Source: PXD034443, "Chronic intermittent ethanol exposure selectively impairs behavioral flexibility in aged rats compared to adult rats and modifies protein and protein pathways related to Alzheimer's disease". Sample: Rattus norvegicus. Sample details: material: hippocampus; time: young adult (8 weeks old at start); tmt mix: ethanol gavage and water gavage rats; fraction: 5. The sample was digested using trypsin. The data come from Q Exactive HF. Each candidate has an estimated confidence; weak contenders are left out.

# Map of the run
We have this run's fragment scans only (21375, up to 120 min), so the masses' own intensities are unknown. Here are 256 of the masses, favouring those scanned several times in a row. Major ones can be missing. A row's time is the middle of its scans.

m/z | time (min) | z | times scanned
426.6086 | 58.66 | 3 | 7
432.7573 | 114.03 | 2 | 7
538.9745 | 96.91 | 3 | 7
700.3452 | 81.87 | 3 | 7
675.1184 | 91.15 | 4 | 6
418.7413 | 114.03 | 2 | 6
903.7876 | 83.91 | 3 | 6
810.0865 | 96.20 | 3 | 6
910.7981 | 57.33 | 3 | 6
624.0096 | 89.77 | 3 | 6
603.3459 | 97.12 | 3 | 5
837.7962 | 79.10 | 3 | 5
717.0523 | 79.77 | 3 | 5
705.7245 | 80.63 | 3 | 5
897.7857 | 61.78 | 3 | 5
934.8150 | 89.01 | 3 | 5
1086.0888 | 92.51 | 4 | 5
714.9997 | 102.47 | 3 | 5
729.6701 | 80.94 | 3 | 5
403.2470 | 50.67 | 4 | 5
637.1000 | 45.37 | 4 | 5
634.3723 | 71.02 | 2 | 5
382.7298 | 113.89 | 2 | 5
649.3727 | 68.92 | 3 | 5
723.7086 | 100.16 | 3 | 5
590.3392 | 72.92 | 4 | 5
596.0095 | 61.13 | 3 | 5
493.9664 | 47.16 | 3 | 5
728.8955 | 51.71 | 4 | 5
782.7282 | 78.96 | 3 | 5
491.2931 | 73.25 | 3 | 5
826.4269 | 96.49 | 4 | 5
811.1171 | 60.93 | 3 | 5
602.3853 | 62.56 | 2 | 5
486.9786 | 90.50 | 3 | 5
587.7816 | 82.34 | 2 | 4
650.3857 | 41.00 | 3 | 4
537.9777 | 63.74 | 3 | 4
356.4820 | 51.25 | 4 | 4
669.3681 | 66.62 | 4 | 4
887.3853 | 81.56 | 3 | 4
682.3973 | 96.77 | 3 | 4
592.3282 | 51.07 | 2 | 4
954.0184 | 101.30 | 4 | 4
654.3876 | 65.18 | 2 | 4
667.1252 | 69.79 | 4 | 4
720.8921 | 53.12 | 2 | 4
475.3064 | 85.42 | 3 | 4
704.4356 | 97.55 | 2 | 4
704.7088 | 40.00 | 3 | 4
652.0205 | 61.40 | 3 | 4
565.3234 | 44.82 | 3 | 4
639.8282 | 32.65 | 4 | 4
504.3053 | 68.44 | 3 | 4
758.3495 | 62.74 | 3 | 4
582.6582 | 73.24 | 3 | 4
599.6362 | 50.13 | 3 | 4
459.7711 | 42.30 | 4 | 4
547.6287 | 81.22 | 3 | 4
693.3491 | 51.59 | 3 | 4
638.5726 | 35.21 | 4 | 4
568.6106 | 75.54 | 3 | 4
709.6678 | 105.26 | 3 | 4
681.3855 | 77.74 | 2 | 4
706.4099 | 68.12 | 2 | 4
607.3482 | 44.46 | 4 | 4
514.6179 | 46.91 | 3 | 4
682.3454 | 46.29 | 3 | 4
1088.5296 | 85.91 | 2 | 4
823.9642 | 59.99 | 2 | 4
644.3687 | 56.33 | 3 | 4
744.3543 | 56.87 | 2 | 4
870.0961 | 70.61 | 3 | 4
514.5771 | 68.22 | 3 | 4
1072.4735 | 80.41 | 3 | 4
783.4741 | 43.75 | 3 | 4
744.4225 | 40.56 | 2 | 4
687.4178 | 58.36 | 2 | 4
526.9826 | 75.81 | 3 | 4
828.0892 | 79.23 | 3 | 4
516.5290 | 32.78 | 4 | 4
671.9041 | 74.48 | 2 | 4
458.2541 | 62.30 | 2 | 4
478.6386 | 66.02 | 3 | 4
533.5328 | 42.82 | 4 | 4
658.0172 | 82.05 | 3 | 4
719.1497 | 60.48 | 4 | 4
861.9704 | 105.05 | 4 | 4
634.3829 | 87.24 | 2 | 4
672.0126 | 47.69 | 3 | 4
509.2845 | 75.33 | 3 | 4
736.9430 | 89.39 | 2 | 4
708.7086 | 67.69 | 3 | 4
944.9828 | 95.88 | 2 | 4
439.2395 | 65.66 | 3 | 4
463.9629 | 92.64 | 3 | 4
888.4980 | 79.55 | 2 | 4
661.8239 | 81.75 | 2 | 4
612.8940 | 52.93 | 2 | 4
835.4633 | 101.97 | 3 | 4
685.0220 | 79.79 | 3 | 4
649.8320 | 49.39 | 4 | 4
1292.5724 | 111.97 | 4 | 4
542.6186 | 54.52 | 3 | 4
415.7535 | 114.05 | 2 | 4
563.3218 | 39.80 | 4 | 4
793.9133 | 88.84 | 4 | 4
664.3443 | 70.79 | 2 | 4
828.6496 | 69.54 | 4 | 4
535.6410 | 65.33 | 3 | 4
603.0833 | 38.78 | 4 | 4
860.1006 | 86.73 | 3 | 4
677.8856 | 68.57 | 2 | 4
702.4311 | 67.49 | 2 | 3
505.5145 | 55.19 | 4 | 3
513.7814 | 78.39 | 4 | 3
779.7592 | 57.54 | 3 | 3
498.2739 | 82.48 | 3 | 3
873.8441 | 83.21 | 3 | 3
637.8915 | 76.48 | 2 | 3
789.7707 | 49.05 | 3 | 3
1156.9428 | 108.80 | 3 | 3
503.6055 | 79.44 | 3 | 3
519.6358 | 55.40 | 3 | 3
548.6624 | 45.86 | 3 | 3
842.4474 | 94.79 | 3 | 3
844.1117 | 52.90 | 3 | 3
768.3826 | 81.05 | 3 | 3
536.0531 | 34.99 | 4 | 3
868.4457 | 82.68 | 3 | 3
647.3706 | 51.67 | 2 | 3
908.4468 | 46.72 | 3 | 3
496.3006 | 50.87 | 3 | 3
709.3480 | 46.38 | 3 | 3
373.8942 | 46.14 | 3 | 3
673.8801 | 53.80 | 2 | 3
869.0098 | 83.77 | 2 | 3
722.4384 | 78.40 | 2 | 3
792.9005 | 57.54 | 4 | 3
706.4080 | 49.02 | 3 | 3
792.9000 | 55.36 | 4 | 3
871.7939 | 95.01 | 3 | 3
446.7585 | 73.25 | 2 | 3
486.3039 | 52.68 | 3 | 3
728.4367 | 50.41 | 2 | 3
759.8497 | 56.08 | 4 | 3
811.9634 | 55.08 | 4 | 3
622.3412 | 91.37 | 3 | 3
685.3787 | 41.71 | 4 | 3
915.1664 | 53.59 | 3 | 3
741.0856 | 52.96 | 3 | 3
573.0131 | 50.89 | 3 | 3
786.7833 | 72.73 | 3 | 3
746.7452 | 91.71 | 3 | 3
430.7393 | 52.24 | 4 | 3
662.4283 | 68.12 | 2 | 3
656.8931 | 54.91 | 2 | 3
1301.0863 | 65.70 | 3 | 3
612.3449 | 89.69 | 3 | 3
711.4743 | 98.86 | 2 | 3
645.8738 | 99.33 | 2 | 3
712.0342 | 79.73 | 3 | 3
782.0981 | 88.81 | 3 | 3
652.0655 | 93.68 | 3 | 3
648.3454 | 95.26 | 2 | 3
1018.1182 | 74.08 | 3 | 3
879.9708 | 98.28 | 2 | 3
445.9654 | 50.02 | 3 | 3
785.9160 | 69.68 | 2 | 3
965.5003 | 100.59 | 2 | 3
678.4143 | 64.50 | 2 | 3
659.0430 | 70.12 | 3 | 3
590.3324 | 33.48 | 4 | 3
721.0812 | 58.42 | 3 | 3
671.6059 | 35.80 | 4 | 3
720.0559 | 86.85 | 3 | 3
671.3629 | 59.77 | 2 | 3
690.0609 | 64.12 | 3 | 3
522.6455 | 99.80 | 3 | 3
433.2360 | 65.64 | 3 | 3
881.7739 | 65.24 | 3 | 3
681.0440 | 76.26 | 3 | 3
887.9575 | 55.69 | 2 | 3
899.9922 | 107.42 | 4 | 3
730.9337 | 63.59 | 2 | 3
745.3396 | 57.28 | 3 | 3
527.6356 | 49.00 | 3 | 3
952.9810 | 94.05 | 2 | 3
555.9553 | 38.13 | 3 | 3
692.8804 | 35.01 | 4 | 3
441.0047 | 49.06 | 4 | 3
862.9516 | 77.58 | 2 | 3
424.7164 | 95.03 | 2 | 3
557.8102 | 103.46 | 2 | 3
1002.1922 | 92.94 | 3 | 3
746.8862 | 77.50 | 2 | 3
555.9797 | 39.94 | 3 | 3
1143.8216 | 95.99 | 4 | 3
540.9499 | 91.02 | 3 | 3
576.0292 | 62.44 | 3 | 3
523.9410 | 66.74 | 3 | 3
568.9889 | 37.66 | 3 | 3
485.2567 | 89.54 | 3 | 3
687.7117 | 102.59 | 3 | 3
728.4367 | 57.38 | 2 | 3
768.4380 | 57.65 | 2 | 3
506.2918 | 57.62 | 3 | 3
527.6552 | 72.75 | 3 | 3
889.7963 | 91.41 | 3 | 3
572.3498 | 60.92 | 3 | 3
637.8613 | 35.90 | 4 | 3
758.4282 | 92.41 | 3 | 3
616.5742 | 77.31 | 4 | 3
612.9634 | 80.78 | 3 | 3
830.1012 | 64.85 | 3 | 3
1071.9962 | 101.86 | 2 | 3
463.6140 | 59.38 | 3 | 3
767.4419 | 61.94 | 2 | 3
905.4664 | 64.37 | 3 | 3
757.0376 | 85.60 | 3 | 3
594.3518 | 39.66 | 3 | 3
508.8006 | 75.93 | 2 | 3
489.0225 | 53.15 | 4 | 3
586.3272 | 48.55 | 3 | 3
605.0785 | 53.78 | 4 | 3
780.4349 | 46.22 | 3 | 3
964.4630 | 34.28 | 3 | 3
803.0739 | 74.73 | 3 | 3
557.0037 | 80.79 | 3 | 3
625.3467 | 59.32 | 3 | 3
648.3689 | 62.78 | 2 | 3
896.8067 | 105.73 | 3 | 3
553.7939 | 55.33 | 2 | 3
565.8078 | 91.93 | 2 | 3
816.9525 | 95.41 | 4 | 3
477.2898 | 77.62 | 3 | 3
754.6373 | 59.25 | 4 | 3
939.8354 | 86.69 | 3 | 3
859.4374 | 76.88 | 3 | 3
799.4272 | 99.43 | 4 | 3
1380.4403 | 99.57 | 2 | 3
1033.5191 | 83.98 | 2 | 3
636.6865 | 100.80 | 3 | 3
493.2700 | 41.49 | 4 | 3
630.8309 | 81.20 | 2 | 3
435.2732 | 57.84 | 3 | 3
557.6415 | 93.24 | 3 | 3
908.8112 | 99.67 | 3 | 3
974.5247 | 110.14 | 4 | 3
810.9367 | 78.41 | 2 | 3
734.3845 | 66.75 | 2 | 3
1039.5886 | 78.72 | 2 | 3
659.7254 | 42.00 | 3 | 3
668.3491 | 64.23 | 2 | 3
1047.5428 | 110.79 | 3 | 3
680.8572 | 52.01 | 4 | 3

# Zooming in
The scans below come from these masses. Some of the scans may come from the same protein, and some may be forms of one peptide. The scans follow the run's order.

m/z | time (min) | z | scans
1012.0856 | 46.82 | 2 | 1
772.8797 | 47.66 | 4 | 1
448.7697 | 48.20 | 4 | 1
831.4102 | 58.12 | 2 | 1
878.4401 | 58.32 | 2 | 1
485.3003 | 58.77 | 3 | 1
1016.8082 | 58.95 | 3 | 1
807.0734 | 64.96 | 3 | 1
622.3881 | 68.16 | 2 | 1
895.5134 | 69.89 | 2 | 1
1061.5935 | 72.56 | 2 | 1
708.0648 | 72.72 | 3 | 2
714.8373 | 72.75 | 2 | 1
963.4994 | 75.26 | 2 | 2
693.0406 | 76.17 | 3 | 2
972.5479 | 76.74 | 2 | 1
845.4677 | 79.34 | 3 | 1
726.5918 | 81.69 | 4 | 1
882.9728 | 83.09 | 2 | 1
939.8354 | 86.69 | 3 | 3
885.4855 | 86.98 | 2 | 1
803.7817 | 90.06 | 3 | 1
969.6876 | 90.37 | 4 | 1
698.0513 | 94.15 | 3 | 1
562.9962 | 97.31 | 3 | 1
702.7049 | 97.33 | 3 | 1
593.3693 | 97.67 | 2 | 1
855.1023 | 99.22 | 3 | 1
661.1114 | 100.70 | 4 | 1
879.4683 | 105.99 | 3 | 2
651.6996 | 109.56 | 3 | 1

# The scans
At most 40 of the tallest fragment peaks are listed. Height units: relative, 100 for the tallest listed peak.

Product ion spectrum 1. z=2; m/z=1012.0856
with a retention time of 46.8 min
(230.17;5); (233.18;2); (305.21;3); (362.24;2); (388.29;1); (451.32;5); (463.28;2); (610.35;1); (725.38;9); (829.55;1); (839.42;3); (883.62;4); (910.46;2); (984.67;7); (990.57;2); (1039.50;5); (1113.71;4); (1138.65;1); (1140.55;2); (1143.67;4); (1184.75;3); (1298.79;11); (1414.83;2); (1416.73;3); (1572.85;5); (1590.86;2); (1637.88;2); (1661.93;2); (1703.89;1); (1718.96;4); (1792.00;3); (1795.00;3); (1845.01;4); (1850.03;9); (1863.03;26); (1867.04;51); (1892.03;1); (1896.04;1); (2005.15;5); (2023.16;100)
Peak annotations: y1 at 451.32, y2 at 883.62, y3 at 984.67, y4 at 1113.71, y5 at 1184.75, y6 at 1298.79, y9 at 1661.93, b1 at 362.24, b2 at 463.28, b3 at 610.35, b4 at 725.38, b5 at 839.42, b6 at 910.46, b7 at 1039.50, b8 at 1140.55, b9 at 1572.85, precursor at 2023.16, whole tag at 305.21
Likeliest peptide: (tmtpro)-GTFDNAETK(tmtpro)K(tmtpro)
Est. probability: 99%

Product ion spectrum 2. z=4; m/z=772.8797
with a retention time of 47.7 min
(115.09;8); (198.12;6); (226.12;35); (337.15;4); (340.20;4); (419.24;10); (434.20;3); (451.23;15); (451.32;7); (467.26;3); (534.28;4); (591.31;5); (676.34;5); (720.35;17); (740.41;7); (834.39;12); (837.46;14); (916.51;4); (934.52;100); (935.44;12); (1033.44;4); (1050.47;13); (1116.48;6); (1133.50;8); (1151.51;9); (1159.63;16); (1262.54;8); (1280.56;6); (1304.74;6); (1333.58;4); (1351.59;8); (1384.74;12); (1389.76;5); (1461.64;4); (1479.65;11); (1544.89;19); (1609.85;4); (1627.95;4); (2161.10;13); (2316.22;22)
Peak annotations: y1 at 451.32, y4 at 740.41, y5 at 837.46, y5²⁺ at 419.24, y6 at 934.52, y8 at 1159.63, y10 at 1384.74, y12 at 1609.85, b3 at 534.28, b4 at 591.31, b5 at 720.35, b6 at 834.39, b7 at 935.44, b8 at 1050.47, b9 at 1151.51, b10 at 1280.56, b11 at 1351.59, b12 at 1479.65, y6-H2O at 916.51, b8-NH3 at 1033.44, b9-H2O at 1133.50, b10-H2O at 1262.54, b11-H2O at 1333.58, b12-H2O at 1461.64, internal QP-CO at 198.12, internal QP at 226.12, internal QPQP at 451.23, internal PQPQPQ at 676.34
Likeliest peptide: (tmtpro)-DGGGENTDTEAQPQPQPQPPSSN(deam)K(tmtpro)
Est. probability: 90%

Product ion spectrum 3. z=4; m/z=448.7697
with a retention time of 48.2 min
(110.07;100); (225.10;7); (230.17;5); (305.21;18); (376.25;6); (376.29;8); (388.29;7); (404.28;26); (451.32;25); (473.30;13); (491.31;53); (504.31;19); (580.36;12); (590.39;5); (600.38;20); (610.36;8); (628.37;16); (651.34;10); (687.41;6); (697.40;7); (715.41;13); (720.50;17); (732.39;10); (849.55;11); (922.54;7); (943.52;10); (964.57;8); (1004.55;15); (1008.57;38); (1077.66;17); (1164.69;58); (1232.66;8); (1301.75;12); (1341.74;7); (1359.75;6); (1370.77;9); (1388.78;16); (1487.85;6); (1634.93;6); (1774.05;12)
Peak annotations: y1 at 451.32, y3 at 720.50, y4 at 849.55, y5 at 964.57, y6 at 1077.66, y7 at 1164.69, y8 at 1301.75, y9 at 1388.78, b1 at 404.28, b2 at 491.31, b3 at 628.37, b4 at 715.41, b6 at 943.52, b9 at 1341.74, y2-NH3 at 590.39, y9-H2O at 1370.77, b2-H2O at 473.30, b3-H2O at 610.36, b4-H2O at 697.40, a1 at 376.29, a3 at 600.38, a4 at 687.41, internal SH at 225.10, imm H at 110.07, whole tag at 305.21
Likeliest peptide: (tmtpro)-VSHSLDELRK(tmtpro)
Est. probability: 99%

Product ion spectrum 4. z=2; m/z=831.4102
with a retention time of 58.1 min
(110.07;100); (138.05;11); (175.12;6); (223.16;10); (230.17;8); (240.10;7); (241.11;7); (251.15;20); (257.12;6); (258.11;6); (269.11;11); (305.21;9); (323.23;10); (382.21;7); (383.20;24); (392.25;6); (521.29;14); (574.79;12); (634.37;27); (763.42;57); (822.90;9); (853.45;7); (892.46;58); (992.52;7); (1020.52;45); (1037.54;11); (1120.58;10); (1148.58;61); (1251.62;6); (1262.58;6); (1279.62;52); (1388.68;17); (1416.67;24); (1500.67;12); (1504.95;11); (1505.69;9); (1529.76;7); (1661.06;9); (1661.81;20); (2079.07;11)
Peak annotations: y3 at 383.20, b1 at 392.25, b2 at 521.29, b3 at 634.37, b4 at 763.42, b5 at 892.46, b6 at 1020.52, b7 at 1148.58, b8 at 1279.62, b9 at 1416.67, b10 at 1529.76, b8-NH3 at 1262.58, a6 at 992.52, a7 at 1120.58, a8 at 1251.62, a9 at 1388.68, precursor-NH3²⁺ at 822.90, precursor at 1661.81, internal HL-CO at 223.16, internal EQ-H2O at 240.10, internal MH-CO at 241.11, internal HL at 251.15, internal QQ at 257.12, internal EQ at 258.11, internal MH at 269.11, imm H at 110.07, whole tag at 305.21
Likeliest peptide: (tmtpro)-SELEEQQMHLN
Est. probability: 99%

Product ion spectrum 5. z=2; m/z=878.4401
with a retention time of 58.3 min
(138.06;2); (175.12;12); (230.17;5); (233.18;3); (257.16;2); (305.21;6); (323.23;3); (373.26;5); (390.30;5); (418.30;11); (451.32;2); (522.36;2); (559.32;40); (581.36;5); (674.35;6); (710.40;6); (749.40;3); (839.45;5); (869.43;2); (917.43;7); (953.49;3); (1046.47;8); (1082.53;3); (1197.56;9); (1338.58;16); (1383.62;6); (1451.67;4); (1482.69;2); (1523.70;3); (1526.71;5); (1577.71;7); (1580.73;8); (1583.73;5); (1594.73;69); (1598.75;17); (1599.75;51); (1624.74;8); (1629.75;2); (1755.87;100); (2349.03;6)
Peak annotations: y1 at 175.12, y3 at 373.26, y5 at 559.32, y6 at 674.35, y8 at 917.43, y9 at 1046.47, y11 at 1338.58, b1 at 418.30, b2 at 581.36, b3 at 710.40, b4 at 839.45, b5 at 953.49, b6 at 1082.53, b7 at 1197.56, b9 at 1383.62, b10 at 1482.69, y2-NH3 at 257.16, a1 at 390.30, precursor-H2O²⁺ at 869.43, precursor at 1755.87, whole tag at 305.21
Likeliest peptide: (tmtpro)-LYEENEDGEVVR
Est. probability: 99%

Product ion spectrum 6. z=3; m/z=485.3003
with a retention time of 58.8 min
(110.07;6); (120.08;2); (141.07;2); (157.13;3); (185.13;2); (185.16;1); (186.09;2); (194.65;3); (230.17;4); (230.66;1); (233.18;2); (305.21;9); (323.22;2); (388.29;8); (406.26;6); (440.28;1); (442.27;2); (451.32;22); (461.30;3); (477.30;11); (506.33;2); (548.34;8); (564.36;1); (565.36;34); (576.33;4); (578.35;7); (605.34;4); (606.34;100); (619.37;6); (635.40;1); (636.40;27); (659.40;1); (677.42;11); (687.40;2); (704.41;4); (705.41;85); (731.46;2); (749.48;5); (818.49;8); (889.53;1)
Peak annotations: y1 at 451.32, y2 at 565.36, y3 at 636.40, y4 at 749.48, b1 at 406.26, b2 at 477.30, b3 at 606.34, b4 at 705.41, b5 at 818.49, b6 at 889.53, y2-NH3 at 548.34, y3-NH3 at 619.37, b4-H2O at 687.40, a3 at 578.35, a4 at 677.42, internal LA-CO at 157.13, internal LA at 185.13, internal AN at 186.09, whole tag at 305.21
Likeliest peptide: (tmtpro)-TAEVLANK(tmtpro)
Est. probability: 99%

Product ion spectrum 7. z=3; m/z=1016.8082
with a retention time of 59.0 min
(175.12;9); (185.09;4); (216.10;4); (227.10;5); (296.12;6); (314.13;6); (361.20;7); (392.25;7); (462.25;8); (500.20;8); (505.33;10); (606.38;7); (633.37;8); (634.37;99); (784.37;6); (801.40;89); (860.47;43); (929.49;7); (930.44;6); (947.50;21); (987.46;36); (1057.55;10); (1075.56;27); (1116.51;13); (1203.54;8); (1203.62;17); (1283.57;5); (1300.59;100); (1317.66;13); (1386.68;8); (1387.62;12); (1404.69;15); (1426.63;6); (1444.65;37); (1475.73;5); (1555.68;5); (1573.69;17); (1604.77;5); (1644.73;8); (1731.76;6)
Peak annotations: y1 at 175.12, y2 at 361.20, y3 at 462.25, y6 at 801.40, y7 at 930.44, y8 at 987.46, y9 at 1116.51, y10 at 1203.54, y11 at 1300.59, y12 at 1387.62, y13 at 1444.65, y14 at 1573.69, y15 at 1644.73, y16 at 1731.76, b1 at 392.25, b2 at 505.33, b3 at 634.37, b5 at 860.47, b6 at 947.50, b7 at 1075.56, b8 at 1203.62, b9 at 1317.66, b10 at 1404.69, b11 at 1475.73, b12 at 1604.77, y6-NH3 at 784.37, y11-NH3 at 1283.57, y13-H2O at 1426.63, y14-H2O at 1555.68, b6-H2O at 929.49, b7-H2O at 1057.55, b10-H2O at 1386.68, a3 at 606.38, internal SP at 185.09, internal SQ at 216.10, internal EP at 227.10, internal PES-H2O at 296.12, internal PES at 314.13, internal PSEGE at 500.20
Likeliest peptide: (tmtpro)-SLEPESQQNSAEGSPSEGEPNQTWR
Est. probability: 99%

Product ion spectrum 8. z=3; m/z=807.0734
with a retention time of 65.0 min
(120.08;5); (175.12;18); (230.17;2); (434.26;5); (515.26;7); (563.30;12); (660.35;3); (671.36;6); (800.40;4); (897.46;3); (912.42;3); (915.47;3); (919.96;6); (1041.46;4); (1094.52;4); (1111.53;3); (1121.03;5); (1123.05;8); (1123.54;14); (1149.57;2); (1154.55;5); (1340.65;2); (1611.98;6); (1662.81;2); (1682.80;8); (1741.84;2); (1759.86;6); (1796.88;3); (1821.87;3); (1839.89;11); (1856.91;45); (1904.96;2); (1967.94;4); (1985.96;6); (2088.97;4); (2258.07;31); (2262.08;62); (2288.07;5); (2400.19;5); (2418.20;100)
Peak annotations: y1 at 175.12, y4 at 515.26, y5 at 671.36, y6 at 800.40, y14 at 1662.81, y15 at 1759.86, y16 at 1856.91, y17 at 1985.96, b1 at 434.26, b2 at 563.30, b3 at 660.35, b6 at 915.47, b8 at 1149.57, b14 at 1904.96, b17²⁺ at 1123.05, y7-NH3 at 912.42, y8-NH3 at 1041.46, y9-NH3 at 1154.55, y11-NH3 at 1340.65, y15-H2O at 1741.84, y16-NH3 at 1839.89, y16-H2O²⁺ at 919.96, y17-H2O at 1967.94, b6-H2O at 897.46, imm F at 120.08, b17²⁺ 13C at 1123.54
Likeliest peptide: (tmtpro)-EEPPGTFSVIEEERPQDR
Est. probability: 99%

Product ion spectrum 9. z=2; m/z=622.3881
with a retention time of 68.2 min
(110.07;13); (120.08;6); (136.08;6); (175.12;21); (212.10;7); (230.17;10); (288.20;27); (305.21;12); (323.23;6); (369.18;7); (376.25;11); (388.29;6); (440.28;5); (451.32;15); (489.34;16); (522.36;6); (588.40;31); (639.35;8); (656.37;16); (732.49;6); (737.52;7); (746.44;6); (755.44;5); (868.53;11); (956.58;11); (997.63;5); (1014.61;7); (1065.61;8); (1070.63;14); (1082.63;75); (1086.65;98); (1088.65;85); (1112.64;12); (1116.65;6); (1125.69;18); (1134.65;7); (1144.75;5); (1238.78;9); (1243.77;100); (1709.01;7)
Peak annotations: y1 at 175.12, y2 at 288.20, y6 at 656.37, y7 at 755.44, y8 at 868.53, b1 at 376.25, b2 at 489.34, b3 at 588.40, b7 at 956.58, y6-NH3 at 639.35, precursor at 1243.77, internal PAAE at 369.18, whole tag at 305.21
Likeliest peptide: (tmtpro)-ALVPAAEIR
Est. probability: 99%

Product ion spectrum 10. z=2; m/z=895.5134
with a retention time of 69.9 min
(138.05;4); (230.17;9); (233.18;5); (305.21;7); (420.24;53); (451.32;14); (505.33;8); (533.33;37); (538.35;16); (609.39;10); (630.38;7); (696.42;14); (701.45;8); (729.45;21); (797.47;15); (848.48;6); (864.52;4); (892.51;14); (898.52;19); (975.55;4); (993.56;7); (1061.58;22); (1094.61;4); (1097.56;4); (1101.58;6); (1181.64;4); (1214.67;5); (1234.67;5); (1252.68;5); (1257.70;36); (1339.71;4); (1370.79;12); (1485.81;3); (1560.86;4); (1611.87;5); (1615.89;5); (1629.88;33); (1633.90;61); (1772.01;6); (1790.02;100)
Peak annotations: y1 at 451.32, y2 at 538.35, y3 at 609.39, y4 at 696.42, y5 at 797.47, y6 at 898.52, y7 at 1061.58, y9 at 1257.70, y10 at 1370.79, b1 at 420.24, b2 at 533.33, b3 at 630.38, b4 at 729.45, b5 at 892.51, b6 at 993.56, b7 at 1094.61, b8 at 1181.64, b9 at 1252.68, b10 at 1339.71, b6-H2O at 975.55, b9-H2O at 1234.67, a2 at 505.33, a4 at 701.45, a5 at 864.52, precursor at 1790.02, whole tag at 305.21
Likeliest peptide: (tmtpro)-DLPVYTTSASK(tmtpro)
Est. probability: 99%

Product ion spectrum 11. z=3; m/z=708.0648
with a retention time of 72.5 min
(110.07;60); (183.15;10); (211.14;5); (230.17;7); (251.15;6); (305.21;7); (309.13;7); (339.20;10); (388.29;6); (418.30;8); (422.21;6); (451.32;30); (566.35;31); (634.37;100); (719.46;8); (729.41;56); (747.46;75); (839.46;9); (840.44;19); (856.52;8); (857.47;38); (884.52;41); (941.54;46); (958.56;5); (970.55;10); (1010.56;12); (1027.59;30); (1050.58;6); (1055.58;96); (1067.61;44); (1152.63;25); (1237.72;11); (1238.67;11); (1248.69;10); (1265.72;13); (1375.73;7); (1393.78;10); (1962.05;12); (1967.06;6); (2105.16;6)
Peak annotations: y1 at 451.32, y2 at 566.35, y3 at 729.41, y4 at 857.47, y5 at 970.55, y6 at 1067.61, y8 at 1238.67, y9 at 1375.73, b1 at 418.30, b3 at 634.37, b4 at 747.46, b5 at 884.52, b6 at 941.54, b7 at 1055.58, b8 at 1152.63, b9 at 1265.72, b10 at 1393.78, y4-H2O at 839.46, y4-NH3 at 840.44, y6-NH3 at 1050.58, b9-NH3 at 1248.69, a4 at 719.46, a5 at 856.52, a7 at 1027.59, a9 at 1237.72, internal PL-CO at 183.15, internal PL at 211.14, internal IH at 251.15, internal HGN at 309.13, internal PLQ at 339.20, internal IHGN at 422.21, imm H at 110.07, whole tag at 305.21
Likeliest peptide: (tmtpro)-LTDIHGNPLQYDK(tmtpro)
Est. probability: 99%

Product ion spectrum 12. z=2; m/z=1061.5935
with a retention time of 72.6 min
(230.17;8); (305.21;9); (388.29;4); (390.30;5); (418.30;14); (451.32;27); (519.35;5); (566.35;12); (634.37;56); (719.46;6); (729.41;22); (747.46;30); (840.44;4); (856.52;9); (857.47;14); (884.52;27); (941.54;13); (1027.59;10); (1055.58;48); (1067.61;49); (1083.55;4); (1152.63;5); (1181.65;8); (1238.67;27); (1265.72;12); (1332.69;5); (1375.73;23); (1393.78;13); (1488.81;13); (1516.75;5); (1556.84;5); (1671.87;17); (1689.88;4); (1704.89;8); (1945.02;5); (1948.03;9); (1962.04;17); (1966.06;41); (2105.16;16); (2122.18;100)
The same neutral mass as scan 11, in a different charge state and at about the same time. The peaks in common include scan 11's b10, y1, y2, y3, y4, y6, y8 and y9.
Peak annotations: y1 at 451.32, y2 at 566.35, y3 at 729.41, y4 at 857.47, y6 at 1067.61, y7 at 1181.65, y8 at 1238.67, y9 at 1375.73, y10 at 1488.81, y12 at 1704.89, b1 at 418.30, b2 at 519.35, b3 at 634.37, b4 at 747.46, b5 at 884.52, b6 at 941.54, b7 at 1055.58, b8 at 1152.63, b9 at 1265.72, b10 at 1393.78, b11 at 1556.84, b12 at 1671.87, y4-NH3 at 840.44, a1 at 390.30, a4 at 719.46, a5 at 856.52, a7 at 1027.59, precursor at 2122.18, whole tag at 305.21
Likeliest peptide: (tmtpro)-LTDIHGNPLQYDK(tmtpro)
Est. probability: 99%

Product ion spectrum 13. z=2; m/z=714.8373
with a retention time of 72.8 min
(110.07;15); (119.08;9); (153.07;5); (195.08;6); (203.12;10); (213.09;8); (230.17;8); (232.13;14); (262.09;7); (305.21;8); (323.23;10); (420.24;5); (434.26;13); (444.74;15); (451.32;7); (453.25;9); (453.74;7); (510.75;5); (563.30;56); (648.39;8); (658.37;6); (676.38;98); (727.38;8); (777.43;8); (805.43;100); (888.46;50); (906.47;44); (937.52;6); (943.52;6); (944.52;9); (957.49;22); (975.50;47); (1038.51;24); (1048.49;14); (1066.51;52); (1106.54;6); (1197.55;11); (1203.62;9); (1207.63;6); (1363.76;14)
Peak annotations: y2 at 232.13, b1 at 434.26, b2 at 563.30, b3 at 676.38, b4 at 805.43, b5 at 906.47, b6 at 1066.51, b7 at 1197.55, b3-H2O at 658.37, b5-H2O at 888.46, b6-H2O at 1048.49, a3 at 648.39, a4 at 777.43, a6 at 1038.51, internal TC(cam) at 262.09, whole tag at 305.21
Likeliest peptide: (tmtpro)-EELETC(cam)MVN
Est. probability: 99%

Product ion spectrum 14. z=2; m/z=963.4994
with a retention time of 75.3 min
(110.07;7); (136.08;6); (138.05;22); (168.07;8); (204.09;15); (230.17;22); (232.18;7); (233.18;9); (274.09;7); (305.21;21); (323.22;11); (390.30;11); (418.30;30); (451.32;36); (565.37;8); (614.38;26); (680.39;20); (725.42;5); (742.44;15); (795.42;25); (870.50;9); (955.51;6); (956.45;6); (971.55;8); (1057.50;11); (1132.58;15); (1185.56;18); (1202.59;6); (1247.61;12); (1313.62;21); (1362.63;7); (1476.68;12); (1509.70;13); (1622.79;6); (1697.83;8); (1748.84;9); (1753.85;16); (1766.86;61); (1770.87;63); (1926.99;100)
Peak annotations: y1 at 451.32, y2 at 614.38, y3 at 742.44, y4 at 870.50, y5 at 971.55, b1 at 418.30, b2 at 565.37, b3 at 680.39, b4 at 795.42, y3-NH3 at 725.42, a1 at 390.30, imm Y at 136.08, whole tag at 305.21
Likeliest peptide: (tmtpro)-LFDDC(cam)TQQYK(tmtpro)
Est. probability: 99%

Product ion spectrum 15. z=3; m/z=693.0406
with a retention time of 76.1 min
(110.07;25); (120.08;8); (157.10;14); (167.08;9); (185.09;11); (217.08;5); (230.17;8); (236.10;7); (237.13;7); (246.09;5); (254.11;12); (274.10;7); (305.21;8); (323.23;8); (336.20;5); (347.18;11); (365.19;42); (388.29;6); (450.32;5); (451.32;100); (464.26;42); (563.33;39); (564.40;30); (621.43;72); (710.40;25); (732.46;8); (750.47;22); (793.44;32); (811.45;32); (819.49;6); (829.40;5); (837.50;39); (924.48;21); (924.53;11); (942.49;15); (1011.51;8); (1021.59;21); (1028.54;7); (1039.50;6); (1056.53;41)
Peak annotations: y1 at 451.32, y2 at 564.40, y3 at 621.43, y4 at 750.47, y5 at 837.50, y6 at 924.53, y7 at 1021.59, b3 at 365.19, b4 at 464.26, b5 at 563.33, b6 at 710.40, b7 at 811.45, b8 at 942.49, b9 at 1056.53, y4-H2O at 732.46, y5-H2O at 819.49, b3-H2O at 347.18, b7-H2O at 793.44, b8-H2O at 924.48, b9-NH3 at 1039.50, a9 at 1028.54, internal PS-CO at 157.10, internal PS-H2O at 167.08, internal PS at 185.09, internal SE at 217.08, internal HV at 237.13, internal MN at 246.09, internal SEG at 274.10, internal HVV at 336.20, imm H at 110.07, imm F at 120.08, whole tag at 305.21
Likeliest peptide: NLHVVFTMNPSSEGLK(tmtpro)
Est. probability: 99%

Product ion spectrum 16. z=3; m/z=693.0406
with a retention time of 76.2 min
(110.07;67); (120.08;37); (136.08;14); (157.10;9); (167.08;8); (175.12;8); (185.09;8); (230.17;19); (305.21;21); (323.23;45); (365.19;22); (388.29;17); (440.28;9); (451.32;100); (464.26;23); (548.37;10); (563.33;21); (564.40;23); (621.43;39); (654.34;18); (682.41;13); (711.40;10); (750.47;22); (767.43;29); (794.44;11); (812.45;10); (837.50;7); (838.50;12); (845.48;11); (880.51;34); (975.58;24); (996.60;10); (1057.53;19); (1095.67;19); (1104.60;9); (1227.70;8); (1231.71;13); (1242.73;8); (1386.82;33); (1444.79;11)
Same precursor as scan 15 and at about the same time. The peaks in common include that scan's b3, b4, b5, y1, y2, y3, y4 and y5.
Peak annotations: y1 at 451.32, y2 at 564.40, y3 at 621.43, y4 at 750.47, y5 at 837.50, b3 at 365.19, b4 at 464.26, b5 at 563.33, internal PS-CO at 157.10, internal PS-H2O at 167.08, internal PS at 185.09, imm H at 110.07, imm F at 120.08, whole tag at 305.21
Likeliest peptide: NLHVVFTMNPSSEGLK(tmtpro)
Est. probability: 99%

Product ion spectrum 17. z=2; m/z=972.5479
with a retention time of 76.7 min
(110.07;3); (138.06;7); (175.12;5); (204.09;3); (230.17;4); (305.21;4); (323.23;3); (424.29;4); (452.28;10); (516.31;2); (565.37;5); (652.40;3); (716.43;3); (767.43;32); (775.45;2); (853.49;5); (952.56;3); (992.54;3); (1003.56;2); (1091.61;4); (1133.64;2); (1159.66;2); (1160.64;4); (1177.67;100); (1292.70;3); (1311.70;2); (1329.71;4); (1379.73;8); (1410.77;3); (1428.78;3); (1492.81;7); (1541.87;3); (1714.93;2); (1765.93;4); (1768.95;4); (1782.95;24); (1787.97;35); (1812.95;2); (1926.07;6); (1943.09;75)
Peak annotations: y1 at 175.12, y4 at 516.31, y6 at 716.43, y7 at 853.49, y8 at 952.56, y10 at 1177.67, y11 at 1292.70, y12 at 1379.73, y13 at 1492.81, b1 at 452.28, b2 at 565.37, b3 at 652.40, b4 at 767.43, b6 at 992.54, b7 at 1091.61, b9 at 1329.71, b10 at 1428.78, b11 at 1541.87, y10-H2O at 1159.66, y10-NH3 at 1160.64, b9-H2O at 1311.70, b10-H2O at 1410.77, a1 at 424.29, imm H at 110.07, whole tag at 305.21
Likeliest peptide: (tmtpro)-FLSDPQVHTVLVER
Est. probability: 99%

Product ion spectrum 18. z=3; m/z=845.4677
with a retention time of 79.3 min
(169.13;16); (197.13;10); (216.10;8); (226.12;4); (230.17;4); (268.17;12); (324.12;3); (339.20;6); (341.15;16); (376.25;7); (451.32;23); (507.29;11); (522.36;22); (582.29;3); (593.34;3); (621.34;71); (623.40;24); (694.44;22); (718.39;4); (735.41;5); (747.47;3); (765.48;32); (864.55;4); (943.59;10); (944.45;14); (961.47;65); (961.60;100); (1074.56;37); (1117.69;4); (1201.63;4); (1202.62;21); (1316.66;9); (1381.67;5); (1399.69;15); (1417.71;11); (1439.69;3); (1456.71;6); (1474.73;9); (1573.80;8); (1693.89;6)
Peak annotations: y1 at 451.32, y2 at 522.36, y3 at 623.40, y4 at 694.44, y5 at 765.48, y6 at 864.55, y7 at 961.60, y9 at 1117.69, b1 at 376.25, b2 at 507.29, b3 at 621.34, b4 at 718.39, b6 at 961.47, b7 at 1074.56, b8 at 1202.62, b9 at 1316.66, b10 at 1417.71, b11 at 1474.73, b12 at 1573.80, y5-H2O at 747.47, y7-H2O at 943.59, b6-NH3 at 944.45, b10-H2O at 1399.69, b11-H2O at 1456.71, a3 at 593.34, internal VP-CO at 169.13, internal VP at 197.13, internal NT at 216.10, internal PQ at 226.12, internal PVA at 268.17, internal PVAA at 339.20, internal PQD at 341.15, internal PQDLQ at 582.29
Likeliest peptide: (tmtpro)-AMNPQDLQNTGVPVAATAK(tmtpro)
Est. probability: 99%

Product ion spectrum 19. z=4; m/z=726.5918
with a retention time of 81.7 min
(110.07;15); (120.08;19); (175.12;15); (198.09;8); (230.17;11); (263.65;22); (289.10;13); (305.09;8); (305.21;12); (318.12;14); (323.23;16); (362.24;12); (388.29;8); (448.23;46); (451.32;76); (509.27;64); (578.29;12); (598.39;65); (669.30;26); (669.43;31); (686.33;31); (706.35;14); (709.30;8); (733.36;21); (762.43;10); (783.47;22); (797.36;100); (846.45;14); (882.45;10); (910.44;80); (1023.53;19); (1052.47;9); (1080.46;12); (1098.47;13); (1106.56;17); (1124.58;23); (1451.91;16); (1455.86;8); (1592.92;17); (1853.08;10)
Peak annotations: y1 at 451.32, y2 at 598.39, y3 at 669.43, y4 at 783.47, b1 at 362.24, b2 at 509.27, b3 at 669.30, b4 at 797.36, b5 at 910.44, b6 at 1023.53, b7 at 1124.58, b4-CH4SO at 733.36, b5-CH4SO at 846.45, b7-H2O at 1106.56, a5 at 882.45, internal C(cam)Q at 289.10, internal C(cam)GS at 305.09, imm F at 120.08, whole tag at 305.21
Likeliest peptide: (tmtpro)-GM(ox)C(cam)QLITMAC(cam)GSC(cam)SNENAFK(tmtpro)
Est. probability: 99%

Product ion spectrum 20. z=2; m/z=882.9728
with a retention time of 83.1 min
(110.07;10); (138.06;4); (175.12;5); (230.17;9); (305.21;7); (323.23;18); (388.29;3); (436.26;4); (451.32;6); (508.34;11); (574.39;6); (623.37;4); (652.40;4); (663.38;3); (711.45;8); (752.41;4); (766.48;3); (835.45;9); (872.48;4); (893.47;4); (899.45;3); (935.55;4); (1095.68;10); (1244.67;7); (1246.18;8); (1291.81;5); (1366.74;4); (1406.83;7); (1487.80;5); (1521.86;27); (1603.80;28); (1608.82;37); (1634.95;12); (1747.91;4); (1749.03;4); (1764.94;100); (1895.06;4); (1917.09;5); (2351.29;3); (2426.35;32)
Peak annotations: y1 at 175.12, y7 at 872.48, y10 at 1244.67, b5 at 893.47, precursor at 1764.94, whole tag at 305.21
Likeliest peptide: (tmtpro)-SEC(cam)VIANNLWVR
Est. probability: 90%

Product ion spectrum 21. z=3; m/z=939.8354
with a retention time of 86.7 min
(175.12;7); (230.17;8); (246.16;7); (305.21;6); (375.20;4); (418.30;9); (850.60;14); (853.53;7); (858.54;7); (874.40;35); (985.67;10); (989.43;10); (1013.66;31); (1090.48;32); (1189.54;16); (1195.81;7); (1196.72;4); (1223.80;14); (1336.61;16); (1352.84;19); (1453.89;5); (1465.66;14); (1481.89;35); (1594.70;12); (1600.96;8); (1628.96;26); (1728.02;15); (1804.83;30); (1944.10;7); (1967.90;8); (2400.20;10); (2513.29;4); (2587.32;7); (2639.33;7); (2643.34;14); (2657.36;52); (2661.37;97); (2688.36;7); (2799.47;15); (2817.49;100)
Peak annotations: y1 at 175.12, y2 at 246.16, y3 at 375.20, y7 at 874.40, y8 at 989.43, y9 at 1090.48, y10 at 1189.54, y11 at 1336.61, y12 at 1465.66, y13 at 1594.70, y15 at 1804.83, y16 at 1967.90, y17 at 2400.20, b1 at 418.30, b2 at 850.60, b3 at 1013.66, b5 at 1223.80, b6 at 1352.84, b7 at 1481.89, b8 at 1628.96, b9 at 1728.02, b11 at 1944.10, a3 at 985.67, a5 at 1195.81, a7 at 1453.89, a8 at 1600.96, precursor at 2817.49, whole tag at 305.21
Likeliest peptide: (tmtpro)-LK(tmtpro)YPLEEFVTDNQQEEAR
Est. probability: 99%

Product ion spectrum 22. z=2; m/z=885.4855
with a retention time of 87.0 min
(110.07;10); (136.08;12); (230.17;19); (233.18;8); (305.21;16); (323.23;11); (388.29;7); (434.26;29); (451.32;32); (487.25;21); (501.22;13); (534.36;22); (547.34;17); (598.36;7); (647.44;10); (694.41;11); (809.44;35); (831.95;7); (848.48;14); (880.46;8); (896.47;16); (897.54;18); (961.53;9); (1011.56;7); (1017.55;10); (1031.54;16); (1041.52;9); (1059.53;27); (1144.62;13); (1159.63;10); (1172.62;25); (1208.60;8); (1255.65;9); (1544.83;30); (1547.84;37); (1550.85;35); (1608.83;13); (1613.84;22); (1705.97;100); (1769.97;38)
Peak annotations: y1 at 451.32, y2 at 598.36, y5 at 961.53, b1 at 434.26, b2 at 547.34, b3 at 694.41, b4 at 809.44, b5 at 896.47, b6 at 1059.53, b7 at 1172.62, y2-CH4SO at 534.36, y3-CH4SO at 647.44, y5-CH4SO at 897.54, y7-CH4SO at 1159.63, b6-H2O at 1041.52, b8-CH4SO at 1255.65, a6 at 1031.54, a7 at 1144.62, precursor at 1769.97, imm Y at 136.08, whole tag at 305.21
Likeliest peptide: (tmtpro)-EIFDSYIM(ox)K(tmtpro)
Est. probability: 99%

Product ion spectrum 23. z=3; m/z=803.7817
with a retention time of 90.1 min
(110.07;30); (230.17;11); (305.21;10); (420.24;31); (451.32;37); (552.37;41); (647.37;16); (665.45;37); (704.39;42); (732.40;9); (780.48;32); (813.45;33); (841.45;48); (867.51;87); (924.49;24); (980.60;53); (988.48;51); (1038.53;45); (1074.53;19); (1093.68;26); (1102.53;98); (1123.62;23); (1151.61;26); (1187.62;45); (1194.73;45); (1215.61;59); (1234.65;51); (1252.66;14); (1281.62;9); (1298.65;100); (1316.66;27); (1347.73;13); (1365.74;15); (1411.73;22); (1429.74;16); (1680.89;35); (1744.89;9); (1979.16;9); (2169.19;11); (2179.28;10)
Peak annotations: y1 at 451.32, y2 at 552.37, y3 at 665.45, y4 at 780.48, y5 at 867.51, y6 at 980.60, y7 at 1093.68, y8 at 1194.73, b1 at 420.24, b4 at 647.37, b5 at 704.39, b6 at 841.45, b7 at 988.48, b8 at 1102.53, b9 at 1215.61, b10 at 1316.66, b11 at 1429.74, b14 at 1744.89, b7-CH4SO at 924.49, b8-CH4SO at 1038.53, b9-CH4SO at 1151.61, b10-CH4SO at 1252.66, b10-H2O at 1298.65, b11-CH4SO at 1365.74, b11-H2O at 1411.73, b14-CH4SO at 1680.89, a6 at 813.45, a8 at 1074.53, a9 at 1187.62, imm H at 110.07, whole tag at 305.21
Likeliest peptide: (tmtpro)-N(deam)GGLGHM(ox)NITLLSDLTK(tmtpro)
Est. probability: 99%

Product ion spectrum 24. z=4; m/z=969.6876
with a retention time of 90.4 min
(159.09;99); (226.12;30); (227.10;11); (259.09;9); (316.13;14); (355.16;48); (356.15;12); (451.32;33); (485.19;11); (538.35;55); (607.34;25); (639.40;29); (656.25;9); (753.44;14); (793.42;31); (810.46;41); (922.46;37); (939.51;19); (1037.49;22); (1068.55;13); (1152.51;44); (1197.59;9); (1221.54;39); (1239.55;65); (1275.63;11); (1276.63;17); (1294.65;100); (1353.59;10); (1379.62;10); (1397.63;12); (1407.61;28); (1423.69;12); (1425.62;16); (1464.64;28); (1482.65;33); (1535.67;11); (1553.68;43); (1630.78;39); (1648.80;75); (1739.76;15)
Peak annotations: y1 at 451.32, y2 at 538.35, y3 at 639.40, y4 at 753.44, y5 at 810.46, y6 at 939.51, y7 at 1068.55, y8 at 1197.59, y9 at 1294.65, y10 at 1423.69, y12 at 1648.80, b3 at 607.34, b4 at 793.42, b5 at 922.46, b6 at 1037.49, b7 at 1152.51, b8 at 1239.55, b9 at 1425.62, b10 at 1482.65, b11 at 1553.68, b12 at 1739.76, y9-H2O at 1276.63, y12-H2O at 1630.78, b8-H2O at 1221.54, b9-H2O at 1407.61, b10-H2O at 1464.64, b11-H2O at 1535.67, a9 at 1397.63, internal PQ at 226.12, internal EP at 227.10, internal EE at 259.09, internal WE at 316.13, internal EPQ at 355.16, internal EPE at 356.15, internal EPEE at 485.19, internal PEEEGN at 656.25, imm W at 159.09
Likeliest peptide: (tmtpro)-TSNWEDDSWGAWEETEPQEPEEEGNTSK(tmtpro)
Est. probability: 99%

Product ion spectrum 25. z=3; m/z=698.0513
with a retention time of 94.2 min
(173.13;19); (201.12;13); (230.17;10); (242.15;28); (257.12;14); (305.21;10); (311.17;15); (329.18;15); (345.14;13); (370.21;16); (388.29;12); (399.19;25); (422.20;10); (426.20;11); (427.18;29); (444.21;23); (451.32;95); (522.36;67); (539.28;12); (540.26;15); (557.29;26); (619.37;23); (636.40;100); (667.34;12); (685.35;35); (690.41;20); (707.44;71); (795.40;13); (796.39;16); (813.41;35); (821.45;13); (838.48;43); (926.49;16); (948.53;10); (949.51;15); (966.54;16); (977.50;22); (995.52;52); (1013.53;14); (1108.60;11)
Peak annotations: y1 at 451.32, y2 at 522.36, y3 at 636.40, y4 at 707.44, y5 at 838.48, y6 at 966.54, b3 at 345.14, b4 at 444.21, b5 at 557.29, b6 at 685.35, b7 at 813.41, b8 at 926.49, b9 at 1013.53, y3-NH3 at 619.37, y4-NH3 at 690.41, y5-NH3 at 821.45, y6-NH3 at 949.51, b4-H2O at 426.20, b4-NH3 at 427.18, b5-H2O at 539.28, b5-NH3 at 540.26, b6-H2O at 667.34, b7-H2O at 795.40, b7-NH3 at 796.39, b9-H2O at 995.52, b10-H2O at 1108.60, internal LS-CO at 173.13, internal LS at 201.12, internal LQ at 242.15, internal QQ at 257.12, internal QLS-H2O at 311.17, internal QLS at 329.18, internal LQQ at 370.21, whole tag at 305.21
Likeliest peptide: QTDVLQQLSIQMANAK(tmtpro)
Est. probability: 99%

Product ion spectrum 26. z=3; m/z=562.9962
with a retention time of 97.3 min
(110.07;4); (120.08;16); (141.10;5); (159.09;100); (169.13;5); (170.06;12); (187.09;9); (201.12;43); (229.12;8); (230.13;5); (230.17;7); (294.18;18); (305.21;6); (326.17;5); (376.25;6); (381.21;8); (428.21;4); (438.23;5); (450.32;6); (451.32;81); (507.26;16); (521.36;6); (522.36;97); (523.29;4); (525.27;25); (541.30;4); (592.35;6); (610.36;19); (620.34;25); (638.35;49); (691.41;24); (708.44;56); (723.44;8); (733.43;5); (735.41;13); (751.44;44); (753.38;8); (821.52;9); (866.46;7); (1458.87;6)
Peak annotations: y1 at 451.32, y2 at 522.36, y3 at 708.44, y4 at 821.52, y11 at 1458.87, b2 at 229.12, b3 at 326.17, b8 at 753.38, b9 at 866.46, y3-NH3 at 691.41, a2 at 201.12, internal PPV at 294.18, internal PPVS at 381.21, internal PVSGS at 428.21, internal PPVSG at 438.23, internal PPVSGS at 525.27, internal PVSGSI at 541.30, imm W at 159.09, whole tag at 305.21
Likeliest peptide: DLPPVSGSIIWAK(tmtpro)
Est. probability: 99%

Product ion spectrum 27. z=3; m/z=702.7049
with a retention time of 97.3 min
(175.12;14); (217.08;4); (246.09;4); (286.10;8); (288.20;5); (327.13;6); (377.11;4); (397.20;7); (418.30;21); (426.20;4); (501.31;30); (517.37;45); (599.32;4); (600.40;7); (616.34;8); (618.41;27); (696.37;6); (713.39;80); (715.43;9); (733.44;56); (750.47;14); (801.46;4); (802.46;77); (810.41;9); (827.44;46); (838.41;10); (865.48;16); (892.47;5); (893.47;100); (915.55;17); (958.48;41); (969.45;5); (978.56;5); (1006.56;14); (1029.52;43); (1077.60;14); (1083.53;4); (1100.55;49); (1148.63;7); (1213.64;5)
Peak annotations: y1 at 175.12, y2 at 288.20, y4 at 501.31, y5 at 616.34, y6 at 713.39, y7 at 827.44, y8 at 958.48, y9 at 1029.52, y10 at 1100.55, y11 at 1213.64, b1 at 418.30, b2 at 517.37, b3 at 618.41, b4 at 733.44, b5 at 893.47, b6 at 1006.56, b7 at 1077.60, b8 at 1148.63, y5-NH3 at 599.32, y6-NH3 at 696.37, y7-NH3 at 810.41, y10-NH3 at 1083.53, b3-H2O at 600.40, b4-H2O at 715.43, a5 at 865.48, a6 at 978.56, internal TD at 217.08, internal MN at 246.09, internal NPD at 327.13, internal TDC(cam) at 377.11, internal PDNV at 426.20
Likeliest peptide: (tmtpro)-LVTDC(cam)IAAMNPDNVLR
Est. probability: 99%

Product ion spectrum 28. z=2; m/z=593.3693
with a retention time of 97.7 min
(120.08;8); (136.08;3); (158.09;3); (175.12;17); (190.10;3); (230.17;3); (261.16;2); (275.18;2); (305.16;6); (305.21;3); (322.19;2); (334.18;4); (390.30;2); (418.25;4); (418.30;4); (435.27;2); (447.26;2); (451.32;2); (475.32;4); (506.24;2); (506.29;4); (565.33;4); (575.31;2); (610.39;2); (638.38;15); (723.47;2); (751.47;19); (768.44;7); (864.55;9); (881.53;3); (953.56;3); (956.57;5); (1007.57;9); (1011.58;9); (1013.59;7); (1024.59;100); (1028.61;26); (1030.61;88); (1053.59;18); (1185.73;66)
Peak annotations: y1 at 175.12, y2 at 322.19, y3 at 435.27, y6 at 768.44, b1 at 418.30, b2 at 475.32, b3 at 638.38, b4 at 751.47, b5 at 864.55, y1-NH3 at 158.09, y2-NH3 at 305.16, y3-NH3 at 418.25, a1 at 390.30, a3 at 610.39, a4 at 723.47, precursor at 1185.73, internal GYL at 334.18, internal GYLL at 447.26, imm F at 120.08, imm Y at 136.08, whole tag at 305.21
Likeliest peptide: (tmtpro)-LGYLLFR
Est. probability: 99%

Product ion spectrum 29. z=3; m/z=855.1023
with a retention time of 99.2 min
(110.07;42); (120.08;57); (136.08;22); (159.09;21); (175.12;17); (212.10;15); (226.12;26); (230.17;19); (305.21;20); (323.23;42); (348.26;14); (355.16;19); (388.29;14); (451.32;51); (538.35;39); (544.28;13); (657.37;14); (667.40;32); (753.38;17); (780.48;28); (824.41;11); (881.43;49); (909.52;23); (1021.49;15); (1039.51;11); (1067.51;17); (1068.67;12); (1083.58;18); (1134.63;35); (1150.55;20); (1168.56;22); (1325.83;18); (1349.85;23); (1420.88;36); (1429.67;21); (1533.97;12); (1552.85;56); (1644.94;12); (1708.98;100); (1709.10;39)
Peak annotations: y1 at 451.32, y2 at 538.35, y3 at 667.40, y4 at 780.48, y5 at 909.52, y7 at 1134.63, b5 at 881.43, b6 at 1067.51, b7 at 1168.56, b9 at 1429.67, b7-H2O at 1150.55, internal PQE at 355.16, imm F at 120.08, imm W at 159.09, whole tag at 305.21
Likeliest peptide: (tmtpro)-WTSSDWTFNPQELESK(tmtpro)
Est. probability: 99%

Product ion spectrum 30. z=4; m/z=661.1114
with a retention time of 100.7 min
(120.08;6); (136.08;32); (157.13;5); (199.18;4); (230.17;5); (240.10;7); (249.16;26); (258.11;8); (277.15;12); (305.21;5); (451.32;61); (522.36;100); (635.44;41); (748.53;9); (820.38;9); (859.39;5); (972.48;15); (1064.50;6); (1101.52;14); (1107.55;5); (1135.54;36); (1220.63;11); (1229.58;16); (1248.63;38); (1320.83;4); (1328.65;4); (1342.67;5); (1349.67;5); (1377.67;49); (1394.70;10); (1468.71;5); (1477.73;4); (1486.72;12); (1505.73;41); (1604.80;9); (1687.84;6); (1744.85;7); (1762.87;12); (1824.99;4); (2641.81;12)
Peak annotations: y1 at 451.32, y2 at 522.36, y3 at 635.44, y4 at 748.53, b2 at 277.15, b6 at 820.38, b8 at 1064.50, b9 at 1135.54, b10 at 1248.63, b11 at 1377.67, b12 at 1505.73, b13 at 1604.80, b15 at 1762.87, b14-H2O at 1687.84, b15-H2O at 1744.85, a2 at 249.16, a9 at 1107.55, a10 at 1220.63, a11 at 1349.67, a12 at 1477.73, internal EQ-H2O at 240.10, internal EQ at 258.11, imm F at 120.08, imm Y at 136.08, whole tag at 305.21
Likeliest peptide: YLEEERPFAIEQVTGMLLAK(tmtpro)
Est. probability: 99%

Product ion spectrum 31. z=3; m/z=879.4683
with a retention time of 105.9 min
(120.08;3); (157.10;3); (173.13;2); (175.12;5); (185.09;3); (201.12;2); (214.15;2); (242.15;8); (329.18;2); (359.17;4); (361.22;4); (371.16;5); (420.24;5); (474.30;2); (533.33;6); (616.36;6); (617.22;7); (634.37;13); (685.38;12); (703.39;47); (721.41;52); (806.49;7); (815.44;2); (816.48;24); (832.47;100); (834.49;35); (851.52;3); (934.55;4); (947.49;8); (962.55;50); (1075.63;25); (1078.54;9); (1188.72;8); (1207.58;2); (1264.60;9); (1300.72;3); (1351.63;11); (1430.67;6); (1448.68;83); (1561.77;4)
Peak annotations: y1 at 175.12, y3 at 361.22, y4 at 474.30, y7 at 832.47, y8 at 947.49, y9 at 1078.54, y10 at 1207.58, y11 at 1264.60, y12 at 1351.63, y13 at 1448.68, y14 at 1561.77, b1 at 420.24, b2 at 533.33, b3 at 634.37, b4 at 721.41, b5 at 834.49, b6 at 962.55, b7 at 1075.63, b8 at 1188.72, y7-NH3 at 815.44, y13-H2O at 1430.67, b3-H2O at 616.36, b4-H2O at 703.39, b5-H2O at 816.48, a5 at 806.49, a6 at 934.55, internal PS-CO at 157.10, internal SI-CO at 173.13, internal PS at 185.09, internal SI at 201.12, internal IQ-CO at 214.15, internal IQ at 242.15, internal SIQ at 329.18, internal PNF at 359.17, internal PSGE at 371.16, internal PSGEMD at 617.22, imm F at 120.08
Likeliest peptide: (tmtpro)-DLTSIQLLPSGEMDPNFISVR
Est. probability: 99%

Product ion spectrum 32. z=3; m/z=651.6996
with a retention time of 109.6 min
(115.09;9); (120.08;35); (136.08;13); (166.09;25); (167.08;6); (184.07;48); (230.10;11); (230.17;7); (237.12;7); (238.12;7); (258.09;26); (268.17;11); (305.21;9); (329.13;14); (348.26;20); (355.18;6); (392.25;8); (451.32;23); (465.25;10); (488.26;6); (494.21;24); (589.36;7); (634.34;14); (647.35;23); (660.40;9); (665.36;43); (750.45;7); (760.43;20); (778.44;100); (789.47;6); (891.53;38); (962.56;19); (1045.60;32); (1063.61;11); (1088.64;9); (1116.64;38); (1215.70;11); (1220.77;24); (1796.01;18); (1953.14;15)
Peak annotations: y1 at 166.09, y2 at 237.12, y4 at 494.21, b1 at 392.25, b3 at 665.36, b4 at 778.44, b5 at 891.53, b6 at 962.56, b7 at 1063.61, b3-H2O at 647.35, b4-H2O at 760.43, b7-H2O at 1045.60, b8-H2O at 1116.64, b9-H2O at 1215.70, a4 at 750.45, internal PC(cam)-CO at 230.10, internal PC(cam) at 258.09, internal PC(cam)A at 329.13, imm F at 120.08, whole tag at 305.21
Likeliest peptide: (tmtpro)-SWSIIATAVLLPC(cam)AF
Est. probability: 99%

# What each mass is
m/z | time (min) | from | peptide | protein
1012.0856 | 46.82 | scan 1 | (tmtpro)-GTFDNAETK(tmtpro)K(tmtpro) | Dync1h1
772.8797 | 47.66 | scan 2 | (tmtpro)-DGGGENTDTEAQPQPQPQPPSSN(deam)K(tmtpro) | Ppp2r5d
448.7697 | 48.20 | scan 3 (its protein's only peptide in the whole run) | (tmtpro)-VSHSLDELRK(tmtpro) | Ctnnal1 (rests on one peptide)
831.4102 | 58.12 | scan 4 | (tmtpro)-SELEEQQMHLN | Dync1h1
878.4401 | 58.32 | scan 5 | (tmtpro)-LYEENEDGEVVR | Slc32a1
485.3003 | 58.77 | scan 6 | (tmtpro)-TAEVLANK(tmtpro) | Dync1h1
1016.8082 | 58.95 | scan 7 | (tmtpro)-SLEPESQQNSAEGSPSEGEPNQTWR | Hid1
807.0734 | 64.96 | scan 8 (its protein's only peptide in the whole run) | (tmtpro)-EEPPGTFSVIEEERPQDR | Anapc2 (rests on one peptide)
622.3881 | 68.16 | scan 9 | (tmtpro)-ALVPAAEIR | Hid1
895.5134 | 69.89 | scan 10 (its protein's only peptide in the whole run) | (tmtpro)-DLPVYTTSASK(tmtpro) | Zdhhc20 (rests on one peptide)
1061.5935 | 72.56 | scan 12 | (tmtpro)-LTDIHGNPLQYDK(tmtpro) | Bpnt1
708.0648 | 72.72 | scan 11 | (tmtpro)-LTDIHGNPLQYDK(tmtpro) | Bpnt1
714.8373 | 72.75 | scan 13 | (tmtpro)-EELETC(cam)MVN | Abat
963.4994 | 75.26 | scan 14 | (tmtpro)-LFDDC(cam)TQQYK(tmtpro) | Ppp2r5d
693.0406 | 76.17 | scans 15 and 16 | NLHVVFTMNPSSEGLK(tmtpro) | Dync1h1
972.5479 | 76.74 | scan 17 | (tmtpro)-FLSDPQVHTVLVER | Dync1h1
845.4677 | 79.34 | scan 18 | (tmtpro)-AMNPQDLQNTGVPVAATAK(tmtpro) | Rab3gap2
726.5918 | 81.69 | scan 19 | (tmtpro)-GM(ox)C(cam)QLITMAC(cam)GSC(cam)SNENAFK(tmtpro) | Abat
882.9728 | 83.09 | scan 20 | (tmtpro)-SEC(cam)VIANNLWVR | Nbas
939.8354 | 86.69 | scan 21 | (tmtpro)-LK(tmtpro)YPLEEFVTDNQQEEAR | Abat
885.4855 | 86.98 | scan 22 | (tmtpro)-EIFDSYIM(ox)K(tmtpro) | Grk2
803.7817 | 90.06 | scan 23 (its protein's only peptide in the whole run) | (tmtpro)-N(deam)GGLGHM(ox)NITLLSDLTK(tmtpro) | Prdx3 (rests on one peptide)
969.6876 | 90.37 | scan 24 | (tmtpro)-TSNWEDDSWGAWEETEPQEPEEEGNTSK(tmtpro) | Rab3gap2
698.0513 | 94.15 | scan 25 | QTDVLQQLSIQMANAK(tmtpro) | Dync1h1
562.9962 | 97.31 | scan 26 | DLPPVSGSIIWAK(tmtpro) | Dync1h1
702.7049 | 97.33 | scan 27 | (tmtpro)-LVTDC(cam)IAAMNPDNVLR | Bpnt1
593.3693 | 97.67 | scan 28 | (tmtpro)-LGYLLFR | Grk2
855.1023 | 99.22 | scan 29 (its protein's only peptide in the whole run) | (tmtpro)-WTSSDWTFNPQELESK(tmtpro) | Kyat3 (rests on one peptide)
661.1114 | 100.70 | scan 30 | YLEEERPFAIEQVTGMLLAK(tmtpro) | Hspa4l
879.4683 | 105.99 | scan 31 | (tmtpro)-DLTSIQLLPSGEMDPNFISVR | Rab3gap2
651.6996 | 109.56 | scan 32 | (tmtpro)-SWSIIATAVLLPC(cam)AF | Slc32a1

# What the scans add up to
- Scans 1, 4, 6, 15, 16, 17, 25 and 26: 7 peptides of Cytoplasmic dynein 1 heavy chain 1 (Dync1h1, P38650). These scans cover residues 66-79, 638-650, 1089-1098, 1848-1863, 2059-2066, 3059-3074 and 3190-3200 of its 4644 residues.
- Scans 2 and 14: 2 peptides of Serine/threonine-protein phosphatase 2A 56 kDa regulatory subunit (Ppp2r5d, A0A8I6A6K6). These scans cover residues 103-126 and 549-558 of its 671 residues.
- Scans 5 and 32: 2 peptides of Vesicular inhibitory amino acid transporter (Slc32a1, O35458). These scans cover residues 170-181 and 242-256 of its 525 residues.
- Scans 7 and 9: 2 peptides of HID1 domain containing (Hid1, D4A0C3). These scans cover residues 48-56 and 640-664 of its 788 residues.
- Scans 11, 12 and 27: 2 peptides of 3'(2'),5'-bisphosphate nucleotidase 1 (Bpnt1, Q9Z1N4). These scans cover residues 202-217 and 262-274 of its 308 residues.
- Scans 13, 19 and 21: 3 peptides of 4-aminobutyrate aminotransferase, mitochondrial (Abat, P50554). These scans cover residues 154-173, 192-200 and 251-268 of its 500 residues.
- Scans 18, 24 and 31: 3 peptides of Rab3 GTPase-activating protein non-catalytic subunit (Rab3gap2, Q5U1Z0). These scans cover residues 40-67, 1191-1211 and 1336-1354 of its 1386 residues.
- Scans 22 and 28: 2 peptides of Beta-adrenergic receptor kinase 1 (Grk2, P26817). These scans cover residues 63-69 and 107-115 of its 689 residues.